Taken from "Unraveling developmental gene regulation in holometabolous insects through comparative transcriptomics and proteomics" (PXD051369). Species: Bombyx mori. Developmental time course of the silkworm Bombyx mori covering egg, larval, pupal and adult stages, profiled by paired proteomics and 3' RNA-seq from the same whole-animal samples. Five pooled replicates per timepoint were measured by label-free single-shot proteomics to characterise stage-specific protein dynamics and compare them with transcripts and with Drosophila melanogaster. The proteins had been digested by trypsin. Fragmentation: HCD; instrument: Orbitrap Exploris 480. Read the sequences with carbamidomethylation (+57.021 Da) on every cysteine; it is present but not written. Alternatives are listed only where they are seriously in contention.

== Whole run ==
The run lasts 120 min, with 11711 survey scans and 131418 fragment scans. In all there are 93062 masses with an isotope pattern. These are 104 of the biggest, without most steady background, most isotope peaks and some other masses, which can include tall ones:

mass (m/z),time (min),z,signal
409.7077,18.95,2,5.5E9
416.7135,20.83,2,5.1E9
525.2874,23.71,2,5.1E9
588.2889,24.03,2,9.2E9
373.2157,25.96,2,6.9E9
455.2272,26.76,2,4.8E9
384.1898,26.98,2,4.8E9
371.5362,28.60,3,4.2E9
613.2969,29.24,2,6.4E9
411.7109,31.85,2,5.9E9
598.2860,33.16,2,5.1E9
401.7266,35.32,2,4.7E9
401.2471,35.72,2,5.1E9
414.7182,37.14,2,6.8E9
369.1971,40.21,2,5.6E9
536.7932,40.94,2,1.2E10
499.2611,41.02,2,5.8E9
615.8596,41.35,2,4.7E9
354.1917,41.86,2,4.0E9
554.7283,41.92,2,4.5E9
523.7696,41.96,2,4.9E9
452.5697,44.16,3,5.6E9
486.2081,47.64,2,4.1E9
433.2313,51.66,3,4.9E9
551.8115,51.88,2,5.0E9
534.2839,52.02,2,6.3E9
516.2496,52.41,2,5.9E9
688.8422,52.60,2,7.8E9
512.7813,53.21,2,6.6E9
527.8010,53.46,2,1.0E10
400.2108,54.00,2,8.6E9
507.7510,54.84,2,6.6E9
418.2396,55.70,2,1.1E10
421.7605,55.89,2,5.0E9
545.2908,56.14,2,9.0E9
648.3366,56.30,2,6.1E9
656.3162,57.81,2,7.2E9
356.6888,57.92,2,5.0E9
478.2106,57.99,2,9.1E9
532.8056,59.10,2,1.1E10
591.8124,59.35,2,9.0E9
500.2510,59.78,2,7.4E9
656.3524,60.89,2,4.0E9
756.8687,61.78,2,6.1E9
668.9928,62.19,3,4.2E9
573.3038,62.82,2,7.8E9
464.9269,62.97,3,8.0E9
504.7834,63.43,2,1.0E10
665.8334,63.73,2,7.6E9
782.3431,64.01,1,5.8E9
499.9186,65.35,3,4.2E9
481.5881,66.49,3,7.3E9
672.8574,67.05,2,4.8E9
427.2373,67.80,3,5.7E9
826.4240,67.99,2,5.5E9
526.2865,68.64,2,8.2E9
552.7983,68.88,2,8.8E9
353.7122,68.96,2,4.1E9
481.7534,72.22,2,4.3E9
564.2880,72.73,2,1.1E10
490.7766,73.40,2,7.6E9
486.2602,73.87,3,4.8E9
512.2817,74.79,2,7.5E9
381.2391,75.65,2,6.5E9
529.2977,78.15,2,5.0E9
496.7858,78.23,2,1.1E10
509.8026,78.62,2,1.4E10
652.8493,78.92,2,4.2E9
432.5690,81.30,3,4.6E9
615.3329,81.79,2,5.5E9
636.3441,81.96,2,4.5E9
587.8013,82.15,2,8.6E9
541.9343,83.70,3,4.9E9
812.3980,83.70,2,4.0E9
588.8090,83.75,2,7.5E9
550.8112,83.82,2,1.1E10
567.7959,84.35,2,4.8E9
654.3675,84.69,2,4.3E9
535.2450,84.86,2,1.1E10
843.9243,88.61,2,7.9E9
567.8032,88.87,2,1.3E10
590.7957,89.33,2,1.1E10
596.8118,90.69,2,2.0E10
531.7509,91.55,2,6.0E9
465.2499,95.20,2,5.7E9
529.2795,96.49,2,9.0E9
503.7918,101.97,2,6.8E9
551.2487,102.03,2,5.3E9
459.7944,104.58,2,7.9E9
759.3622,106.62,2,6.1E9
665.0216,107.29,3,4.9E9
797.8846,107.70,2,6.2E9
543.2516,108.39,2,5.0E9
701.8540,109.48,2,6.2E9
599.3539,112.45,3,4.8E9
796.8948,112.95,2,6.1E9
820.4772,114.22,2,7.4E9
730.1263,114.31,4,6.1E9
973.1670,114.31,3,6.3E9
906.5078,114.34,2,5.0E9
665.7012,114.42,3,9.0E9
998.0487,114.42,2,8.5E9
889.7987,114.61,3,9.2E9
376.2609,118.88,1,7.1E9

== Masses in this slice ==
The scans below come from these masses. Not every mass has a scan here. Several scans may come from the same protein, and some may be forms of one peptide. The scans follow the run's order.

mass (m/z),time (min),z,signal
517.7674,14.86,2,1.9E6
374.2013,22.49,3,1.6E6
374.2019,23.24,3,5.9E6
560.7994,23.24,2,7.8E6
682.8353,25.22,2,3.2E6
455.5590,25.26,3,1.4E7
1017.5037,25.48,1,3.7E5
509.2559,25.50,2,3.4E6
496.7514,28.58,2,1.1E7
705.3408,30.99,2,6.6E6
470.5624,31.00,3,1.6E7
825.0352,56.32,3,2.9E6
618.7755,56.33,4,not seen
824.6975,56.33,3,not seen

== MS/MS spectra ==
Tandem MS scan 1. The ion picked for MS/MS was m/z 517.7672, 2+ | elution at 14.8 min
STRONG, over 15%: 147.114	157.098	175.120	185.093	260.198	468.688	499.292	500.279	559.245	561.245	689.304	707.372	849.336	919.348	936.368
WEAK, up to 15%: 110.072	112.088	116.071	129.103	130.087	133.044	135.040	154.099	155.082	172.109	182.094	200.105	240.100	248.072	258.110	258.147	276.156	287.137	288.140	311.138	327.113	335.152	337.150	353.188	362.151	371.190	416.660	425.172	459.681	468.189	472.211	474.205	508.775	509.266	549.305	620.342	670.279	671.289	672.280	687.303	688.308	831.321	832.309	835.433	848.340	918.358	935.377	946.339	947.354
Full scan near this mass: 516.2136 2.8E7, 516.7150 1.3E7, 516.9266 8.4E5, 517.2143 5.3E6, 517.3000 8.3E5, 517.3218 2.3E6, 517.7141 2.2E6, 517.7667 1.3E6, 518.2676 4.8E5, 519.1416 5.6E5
Candidates, best first: {"QAQSATTTAR": "90%"}
Peak assignments:
112.088: imm R-NH3
172.109: a2
175.120: y1
182.094: b2-H2O
200.105: b2
311.138: b3-NH3
549.305: y5
620.342: y6
707.372: y7
835.433: y8

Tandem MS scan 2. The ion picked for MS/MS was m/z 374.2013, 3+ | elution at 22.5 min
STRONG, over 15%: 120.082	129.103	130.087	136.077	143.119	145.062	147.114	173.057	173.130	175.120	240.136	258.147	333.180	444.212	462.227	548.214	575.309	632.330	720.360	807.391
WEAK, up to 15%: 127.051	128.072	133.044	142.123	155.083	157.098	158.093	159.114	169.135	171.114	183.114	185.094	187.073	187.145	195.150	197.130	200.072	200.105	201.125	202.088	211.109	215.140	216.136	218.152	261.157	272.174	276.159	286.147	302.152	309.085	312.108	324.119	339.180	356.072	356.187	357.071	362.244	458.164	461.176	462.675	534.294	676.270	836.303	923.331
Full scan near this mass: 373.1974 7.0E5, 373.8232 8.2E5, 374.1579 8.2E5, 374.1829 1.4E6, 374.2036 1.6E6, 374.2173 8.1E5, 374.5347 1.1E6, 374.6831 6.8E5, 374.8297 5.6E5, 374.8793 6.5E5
Candidates, best first: {"LTVSGEGDSKK": "99%"}
Peak assignments:
129.103: y1-H2O
130.087: y1-NH3
147.114: y1
187.145: a2
197.130: b2-H2O
215.140: b2
362.244: y3
534.294: y5
720.360: y7
807.391: y8

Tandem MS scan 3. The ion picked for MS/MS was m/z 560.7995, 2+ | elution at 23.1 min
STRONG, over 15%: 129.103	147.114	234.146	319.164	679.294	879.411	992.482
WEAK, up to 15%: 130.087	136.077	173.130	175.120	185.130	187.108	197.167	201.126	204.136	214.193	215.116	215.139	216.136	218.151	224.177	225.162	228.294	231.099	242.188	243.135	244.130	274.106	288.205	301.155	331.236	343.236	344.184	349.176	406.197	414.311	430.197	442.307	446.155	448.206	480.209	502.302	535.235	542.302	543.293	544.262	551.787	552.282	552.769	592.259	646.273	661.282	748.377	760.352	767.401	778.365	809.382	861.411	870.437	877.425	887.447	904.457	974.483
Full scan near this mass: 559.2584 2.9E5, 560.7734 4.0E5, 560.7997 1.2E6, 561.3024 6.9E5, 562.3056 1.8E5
Candidates, best first: {"KLTVSGEGDSK": "99%"}
Peak assignments:
129.103: y1-H2O
130.087: y1-NH3
147.114: y1
173.130: internal-TV-CO
187.108: internal-VS
201.126: internal-TV
214.193: a2
215.139: internal-LT
216.136: y2-H2O
224.177: b2-H2O
225.162: b2-NH3
234.146: y2
242.188: b2
244.130: internal-VSG
274.106: internal-SGE
343.236: b3
349.176: y3
406.197: y4
414.311: a4
442.307: b4
535.235: y5
551.787: p-H2O 2+
552.282: p-NH3 2+
592.259: y6
661.282: y7-H2O
679.294: y7
760.352: y8-H2O
778.365: y8
861.411: y9-H2O
870.437: b9-NH3
879.411: y9
887.447: b9
974.483: b10
992.482: y10

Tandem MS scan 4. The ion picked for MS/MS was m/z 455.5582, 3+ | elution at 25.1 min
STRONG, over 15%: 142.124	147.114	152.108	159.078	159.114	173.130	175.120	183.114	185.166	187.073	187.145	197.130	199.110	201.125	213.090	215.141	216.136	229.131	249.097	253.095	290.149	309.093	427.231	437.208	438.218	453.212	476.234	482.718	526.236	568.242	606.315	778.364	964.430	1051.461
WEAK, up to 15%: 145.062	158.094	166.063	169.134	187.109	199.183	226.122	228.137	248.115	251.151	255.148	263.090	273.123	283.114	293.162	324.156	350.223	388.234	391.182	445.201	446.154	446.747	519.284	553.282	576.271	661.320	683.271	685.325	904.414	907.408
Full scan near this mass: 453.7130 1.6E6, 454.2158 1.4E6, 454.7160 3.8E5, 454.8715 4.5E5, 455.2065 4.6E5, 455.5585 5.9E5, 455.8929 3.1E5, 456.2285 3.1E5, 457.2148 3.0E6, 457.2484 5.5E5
Compared with scan 2, this peptide measures about 244.07 Da heavier. Shared peaks include that scan's b2. Shifted by that mass: that scan's y1 to 391.182 (y3 here), y3 to 606.315 (y5 here), y5 to 778.364 (y7 here), y7 to 964.430 (y9 here), y8 to 1051.461 (y10 here).
Candidates, best first: {"LTVSGEGDSKKDE": "99%"}
Peak assignments:
187.145: a2
197.130: b2-H2O
215.141: b2
263.090: y2
391.182: y3
445.201: y8-H2O 2+
482.718: y9 2+
519.284: y4
526.236: y10 2+
606.315: y5
778.364: y7
907.408: y8
964.430: y9
1051.461: y10

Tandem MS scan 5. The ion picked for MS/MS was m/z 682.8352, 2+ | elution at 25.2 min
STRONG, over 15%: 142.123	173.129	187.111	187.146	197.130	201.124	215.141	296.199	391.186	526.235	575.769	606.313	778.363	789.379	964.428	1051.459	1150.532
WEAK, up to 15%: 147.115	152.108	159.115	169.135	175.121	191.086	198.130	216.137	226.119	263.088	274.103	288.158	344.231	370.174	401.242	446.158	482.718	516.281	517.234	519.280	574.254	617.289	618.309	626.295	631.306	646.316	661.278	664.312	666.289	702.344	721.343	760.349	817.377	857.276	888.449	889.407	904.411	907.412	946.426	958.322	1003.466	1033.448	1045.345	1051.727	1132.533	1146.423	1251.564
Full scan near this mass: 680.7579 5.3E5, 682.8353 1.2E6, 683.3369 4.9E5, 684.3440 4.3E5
Same neutral mass as scan 4, at another charge and at about the same time. Recurring here: scan 4's y4, y5, y7, y8, y9, y9 2+, y10 and y10 2+.
Candidates, best first: {"LTVSGEGDSKKDE": "99%"}
Peak assignments:
159.115: internal-VS-CO
173.129: internal-TV-CO
187.111: internal-VS
187.146: a2
197.130: b2-H2O
201.124: internal-TV
215.141: b2
216.137: internal-SK
263.088: y2
274.103: internal-SGE
288.158: internal-TVS
296.199: b3-H2O
344.231: internal-SKK
391.186: y3
401.242: b4
482.718: y9 2+
517.234: y10-H2O 2+
519.280: y4
526.235: y10 2+
575.769: y11 2+
606.313: y5
617.289: y12-H2O 2+
626.295: y12 2+
721.343: y6
760.349: y7-H2O
778.363: y7
907.412: y8
946.426: y9-H2O
964.428: y9
1033.448: y10-H2O
1051.459: y10
1150.532: y11

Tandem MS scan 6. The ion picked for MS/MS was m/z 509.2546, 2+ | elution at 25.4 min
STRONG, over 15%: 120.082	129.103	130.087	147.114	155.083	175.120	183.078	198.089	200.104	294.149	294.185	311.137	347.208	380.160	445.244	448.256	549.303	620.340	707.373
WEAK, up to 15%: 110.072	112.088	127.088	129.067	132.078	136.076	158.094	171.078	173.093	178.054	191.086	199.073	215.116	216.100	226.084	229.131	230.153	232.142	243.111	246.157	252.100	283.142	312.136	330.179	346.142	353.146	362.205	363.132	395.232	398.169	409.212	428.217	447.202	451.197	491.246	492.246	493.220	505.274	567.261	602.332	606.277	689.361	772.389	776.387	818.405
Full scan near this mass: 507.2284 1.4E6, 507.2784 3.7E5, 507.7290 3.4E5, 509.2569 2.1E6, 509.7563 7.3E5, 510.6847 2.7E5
Compared with scan 1, this peptide measures about 17.03 Da lighter. The peaks in common include that scan's y1, y5, y6 and y7. Moved by the same mass: that scan's b2 to 183.078.
Candidates, best first: {"[-17.0265]-QAQSATTTAR": "99%"}
Peak assignments:
112.088: imm R-NH3
155.083: a2
158.094: y1-NH3
173.093: internal-AT
175.120: y1
183.078: b2
198.089: internal-QS-H2O
200.104: internal-AQ
216.100: internal-QS
229.131: y2-NH3
246.157: y2
283.142: a3
311.137: b3
330.179: y3-NH3
347.208: y3
380.160: b4-H2O
398.169: b4
409.212: y8-H2O 2+
448.256: y4
451.197: b5-H2O
549.303: y5
602.332: y6-H2O
620.340: y6
689.361: y7-H2O
707.373: y7
818.405: y8-NH3

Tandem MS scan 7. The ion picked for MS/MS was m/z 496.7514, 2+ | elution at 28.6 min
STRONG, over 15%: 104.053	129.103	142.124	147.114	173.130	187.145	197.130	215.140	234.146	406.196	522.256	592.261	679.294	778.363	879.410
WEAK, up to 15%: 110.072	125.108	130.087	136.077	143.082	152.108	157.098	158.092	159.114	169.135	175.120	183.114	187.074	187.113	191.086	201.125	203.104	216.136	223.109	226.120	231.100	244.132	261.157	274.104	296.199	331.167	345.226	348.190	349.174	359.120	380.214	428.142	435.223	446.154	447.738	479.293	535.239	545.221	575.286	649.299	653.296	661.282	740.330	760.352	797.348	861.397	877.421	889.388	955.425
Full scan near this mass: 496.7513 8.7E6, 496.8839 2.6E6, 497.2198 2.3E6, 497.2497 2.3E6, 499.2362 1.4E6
Against scan 2, this peptide measures about 128.09 Da lighter. The peaks in common include that scan's b2 and y1. Shifted by that mass: that scan's y3 to 234.146 (y2 here), y5 to 406.196 (y4 here), y7 to 592.261 (y6 here), y8 to 679.294 (y7 here).
Candidates, best first: {"LTVSGEGDSK": "99%"}
Peak assignments:
129.103: y1-H2O
130.087: y1-NH3
147.114: y1
173.130: internal-TV-CO
183.114: internal-TV-H2O
187.074: internal-GE
187.145: a2
197.130: b2-H2O
201.125: internal-TV
215.140: b2
216.136: y2-H2O
226.120: internal-VSG-H2O
234.146: y2
244.132: internal-VSG
274.104: internal-SGE
296.199: b3-H2O
331.167: y3-H2O
349.174: y3
359.120: internal-GEGD
406.196: y4
535.239: y5
592.261: y6
661.282: y7-H2O
679.294: y7
760.352: y8-H2O
778.363: y8
861.397: y9-H2O
879.410: y9

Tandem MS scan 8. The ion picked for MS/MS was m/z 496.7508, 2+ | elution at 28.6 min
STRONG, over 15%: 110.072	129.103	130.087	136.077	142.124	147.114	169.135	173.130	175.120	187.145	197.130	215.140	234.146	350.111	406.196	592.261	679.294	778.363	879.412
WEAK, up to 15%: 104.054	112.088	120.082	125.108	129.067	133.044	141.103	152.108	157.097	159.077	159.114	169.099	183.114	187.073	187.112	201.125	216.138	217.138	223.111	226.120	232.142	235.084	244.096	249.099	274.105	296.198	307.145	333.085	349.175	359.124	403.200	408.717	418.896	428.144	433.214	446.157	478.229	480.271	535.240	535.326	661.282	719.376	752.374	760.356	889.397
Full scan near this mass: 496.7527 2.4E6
Same precursor as scan 7 and at about the same time. Recurring here: scan 7's y2, y3, y4, y5, y6, y7, y8 and y9.
Candidates, best first: {"LTVSGEGDSK": "99%"}
Peak assignments:
129.103: y1-H2O
130.087: y1-NH3
147.114: y1
159.077: internal-GE-CO
173.130: internal-TV-CO
183.114: internal-TV-H2O
187.073: internal-GE
187.145: a2
197.130: b2-H2O
201.125: internal-TV
215.140: b2
216.138: y2-H2O
234.146: y2
244.096: internal-GEG
274.105: internal-SGE
296.198: b3-H2O
349.175: y3
359.124: internal-GEGD
406.196: y4
535.240: y5
592.261: y6
661.282: y7-H2O
679.294: y7
760.356: y8-H2O
778.363: y8
879.412: y9

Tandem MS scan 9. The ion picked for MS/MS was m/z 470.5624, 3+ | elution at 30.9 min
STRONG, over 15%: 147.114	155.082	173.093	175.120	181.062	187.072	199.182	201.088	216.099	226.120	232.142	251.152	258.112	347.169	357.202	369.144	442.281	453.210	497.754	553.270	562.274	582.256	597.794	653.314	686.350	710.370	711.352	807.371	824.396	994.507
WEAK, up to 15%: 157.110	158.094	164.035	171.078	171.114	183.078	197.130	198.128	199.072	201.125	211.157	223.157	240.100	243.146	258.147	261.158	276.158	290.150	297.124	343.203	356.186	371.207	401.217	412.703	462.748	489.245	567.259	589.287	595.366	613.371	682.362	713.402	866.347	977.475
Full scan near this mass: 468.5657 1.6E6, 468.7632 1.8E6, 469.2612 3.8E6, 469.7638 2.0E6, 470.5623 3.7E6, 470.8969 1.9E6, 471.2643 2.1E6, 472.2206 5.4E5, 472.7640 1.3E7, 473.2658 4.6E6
Candidates, best first: {"SQAEGLNKEYDR": "99%"}
Peak assignments:
157.110: y1-H2O
158.094: y1-NH3
171.114: internal-GL
173.093: internal-AE-CO
175.120: y1
183.078: internal-AE-H2O
187.072: internal-EG
199.072: b2-NH3
201.088: internal-AE
216.099: b2
240.100: internal-AEG-H2O
243.146: internal-NK
258.112: internal-AEG
258.147: internal-KE
290.150: y2
347.169: y5-NH3 2+
412.703: y6 2+
453.210: y3
489.245: y8-NH3 2+
497.754: y8 2+
553.270: y9-H2O 2+
562.274: y9 2+
582.256: y4
589.287: y10-NH3 2+
597.794: y10 2+
653.314: y11-NH3 2+
807.371: y6-NH3
824.396: y6
977.475: y8-NH3
994.507: y8

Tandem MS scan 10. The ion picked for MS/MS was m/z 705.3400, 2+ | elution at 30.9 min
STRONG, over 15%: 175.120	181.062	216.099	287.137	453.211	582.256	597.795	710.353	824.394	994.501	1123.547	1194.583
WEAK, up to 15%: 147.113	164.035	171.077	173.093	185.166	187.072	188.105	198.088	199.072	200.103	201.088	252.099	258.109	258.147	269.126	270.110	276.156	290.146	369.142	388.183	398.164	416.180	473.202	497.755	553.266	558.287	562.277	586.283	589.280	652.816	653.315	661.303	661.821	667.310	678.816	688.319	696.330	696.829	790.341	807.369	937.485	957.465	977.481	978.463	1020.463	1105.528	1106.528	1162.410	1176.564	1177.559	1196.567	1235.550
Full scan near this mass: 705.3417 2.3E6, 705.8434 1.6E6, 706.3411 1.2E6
Same neutral mass as scan 9, in a different charge state and at about the same time. Recurring here: scan 9's y2, y3, y4, y6, y8, y8 2+, y9 2+ and y10 2+.
Candidates, best first: {"SQAEGLNKEYDR": "99%"}
Peak assignments:
173.093: internal-AE-CO
175.120: y1
187.072: internal-EG
188.105: a2
198.088: b2-H2O
199.072: b2-NH3
200.103: internal-QA
201.088: internal-AE
216.099: b2
258.109: internal-AEG
258.147: internal-KE
269.126: b3-H2O
270.110: b3-NH3
287.137: b3
290.146: y2
388.183: a4
416.180: b4
453.211: y3
473.202: b5
497.755: y8 2+
553.266: y9-H2O 2+
562.277: y9 2+
582.256: y4
586.283: b6
589.280: y10-NH3 2+
597.795: y10 2+
652.816: y11-H2O 2+
653.315: y11-NH3 2+
661.821: y11 2+
696.330: p-H2O 2+
696.829: p-NH3 2+
710.353: y5
807.369: y6-NH3
824.394: y6
937.485: y7
957.465: b9
977.481: y8-NH3
994.501: y8
1105.528: y9-H2O
1106.528: y9-NH3
1123.547: y9
1176.564: y10-H2O
1177.559: y10-NH3
1194.583: y10

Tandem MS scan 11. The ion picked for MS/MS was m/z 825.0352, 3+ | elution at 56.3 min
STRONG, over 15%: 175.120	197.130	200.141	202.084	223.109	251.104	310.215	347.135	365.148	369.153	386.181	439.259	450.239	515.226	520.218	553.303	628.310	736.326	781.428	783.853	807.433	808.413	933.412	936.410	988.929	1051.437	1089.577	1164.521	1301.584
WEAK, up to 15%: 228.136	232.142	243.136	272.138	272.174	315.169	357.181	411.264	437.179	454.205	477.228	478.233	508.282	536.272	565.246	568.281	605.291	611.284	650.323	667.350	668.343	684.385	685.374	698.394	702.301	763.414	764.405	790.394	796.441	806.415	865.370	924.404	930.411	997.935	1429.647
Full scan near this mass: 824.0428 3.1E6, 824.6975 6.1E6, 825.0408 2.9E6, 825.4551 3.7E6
Candidates, best first: {"YSNIEPSDHQHLDAEMQGNMR isolated at M+1": "99%"}
Peak assignments:
175.120: y1
223.109: a2
251.104: b2
315.169: internal-SNI
347.135: b3-H2O
357.181: internal-NIE
365.148: b3
437.179: internal-PSDH
450.239: a4
477.228: y4
478.233: b4
605.291: y5
702.301: internal-PSDHQH
736.326: y6
783.853: y13 2+
865.370: y7
924.404: y16-H2O 2+
933.412: y16 2+
936.410: y8
988.929: y17-H2O 2+
997.935: y17 2+
1051.437: y9
1164.521: y10
1301.584: y11
1429.647: y12

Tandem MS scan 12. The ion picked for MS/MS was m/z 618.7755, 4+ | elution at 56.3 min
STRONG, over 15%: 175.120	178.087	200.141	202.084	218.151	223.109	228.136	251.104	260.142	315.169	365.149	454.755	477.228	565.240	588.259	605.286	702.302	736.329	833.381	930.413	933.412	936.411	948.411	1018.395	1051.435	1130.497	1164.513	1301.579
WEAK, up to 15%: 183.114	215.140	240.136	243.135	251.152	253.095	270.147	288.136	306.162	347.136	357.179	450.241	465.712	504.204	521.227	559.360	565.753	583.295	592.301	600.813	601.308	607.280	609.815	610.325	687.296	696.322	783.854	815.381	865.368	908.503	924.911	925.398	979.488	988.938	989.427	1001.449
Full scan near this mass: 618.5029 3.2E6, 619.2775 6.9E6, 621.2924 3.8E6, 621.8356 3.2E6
Candidates, best first: {"YSNIEPSDHQHLDAEMQGNMR": "99%"}
Peak assignments:
175.120: y1
200.141: internal-NI-CO
202.084: internal-SN
215.140: internal-IE-CO
223.109: a2
228.136: internal-NI
243.135: internal-IE
251.104: b2
251.152: internal-HL
253.095: internal-DH
306.162: y2
315.169: internal-SNI
347.136: b3-H2O
357.179: internal-NIE
365.149: b3
477.228: y4
565.240: internal-PSDHQ
588.259: y5-NH3
605.286: y5
607.280: b5
702.302: internal-PSDHQH
736.329: y6
783.854: y13 2+
865.368: y7
925.398: b16-H2O 2+
933.412: y16 2+
936.411: y8
989.427: b17-H2O 2+
1051.435: y9
1164.513: y10
1301.579: y11

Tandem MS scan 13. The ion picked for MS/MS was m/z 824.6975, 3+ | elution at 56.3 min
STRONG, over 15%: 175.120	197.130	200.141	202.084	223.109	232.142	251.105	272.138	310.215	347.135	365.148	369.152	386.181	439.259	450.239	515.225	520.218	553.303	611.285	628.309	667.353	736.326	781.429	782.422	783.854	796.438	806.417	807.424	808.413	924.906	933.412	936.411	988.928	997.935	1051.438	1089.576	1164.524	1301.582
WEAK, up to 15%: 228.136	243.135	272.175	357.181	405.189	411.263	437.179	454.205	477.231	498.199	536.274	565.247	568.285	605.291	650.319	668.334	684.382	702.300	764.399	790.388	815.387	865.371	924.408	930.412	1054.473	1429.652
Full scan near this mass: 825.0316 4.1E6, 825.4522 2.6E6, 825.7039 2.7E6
Same neutral mass as scan 12, in a different charge state and at about the same time. The peaks in common include that scan's y6, y7, y8, y9, y10, y11, y13 2+ and y16 2+.
Candidates, best first: {"YSNIEPSDHQHLDAEMQGNMR": "99%"}
Peak assignments:
175.120: y1
223.109: a2
251.105: b2
347.135: b3-H2O
357.181: internal-NIE
365.148: b3
437.179: internal-PSDH
477.231: y4
605.291: y5
702.300: internal-PSDHQH
736.326: y6
783.854: y13 2+
865.371: y7
924.408: y16-H2O 2+
924.906: y16-NH3 2+
933.412: y16 2+
936.411: y8
988.928: y17-H2O 2+
997.935: y17 2+
1051.438: y9
1054.473: y18 2+
1164.524: y10
1301.582: y11
1429.652: y12

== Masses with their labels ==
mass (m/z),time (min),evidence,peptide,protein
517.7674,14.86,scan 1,QAQSATTTAR,Endoplasmic reticulum transmembrane protein (A0A8R2ANS9)
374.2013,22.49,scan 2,LTVSGEGDSKK,Endoplasmic reticulum transmembrane protein (A0A8R2ANS9)
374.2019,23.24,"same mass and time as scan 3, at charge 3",KLTVSGEGDSK,Endoplasmic reticulum transmembrane protein (A0A8R2ANS9)
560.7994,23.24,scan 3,KLTVSGEGDSK,Endoplasmic reticulum transmembrane protein (A0A8R2ANS9)
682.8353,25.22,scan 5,LTVSGEGDSKKDE,Endoplasmic reticulum transmembrane protein (A0A8R2ANS9)
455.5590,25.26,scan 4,LTVSGEGDSKKDE,Endoplasmic reticulum transmembrane protein (A0A8R2ANS9)
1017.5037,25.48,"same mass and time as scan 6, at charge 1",[-17.0265]-QAQSATTTAR,Endoplasmic reticulum transmembrane protein (A0A8R2ANS9)
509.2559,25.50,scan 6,[-17.0265]-QAQSATTTAR,Endoplasmic reticulum transmembrane protein (A0A8R2ANS9)
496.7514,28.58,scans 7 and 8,LTVSGEGDSK,Endoplasmic reticulum transmembrane protein (A0A8R2ANS9)
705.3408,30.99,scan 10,SQAEGLNKEYDR,Endoplasmic reticulum transmembrane protein (A0A8R2ANS9)
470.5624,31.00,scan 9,SQAEGLNKEYDR,Endoplasmic reticulum transmembrane protein (A0A8R2ANS9)
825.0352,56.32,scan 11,YSNIEPSDHQHLDAEMQGNMR isolated at M+1,Endoplasmic reticulum transmembrane protein (A0A8R2ANS9)
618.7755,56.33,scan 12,YSNIEPSDHQHLDAEMQGNMR,Endoplasmic reticulum transmembrane protein (A0A8R2ANS9)
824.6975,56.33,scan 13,YSNIEPSDHQHLDAEMQGNMR,Endoplasmic reticulum transmembrane protein (A0A8R2ANS9)

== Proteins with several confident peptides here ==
- Scans 1, 2, 3, 4, 5, 6, 7, 8, 9, 10, 11, 12 and 13: 7 peptides of Endoplasmic reticulum transmembrane protein (101735495, A0A8R2ANS9). These scans cover residues 73-93, 137-146, 189-200 and 211-224 of its 224 residues.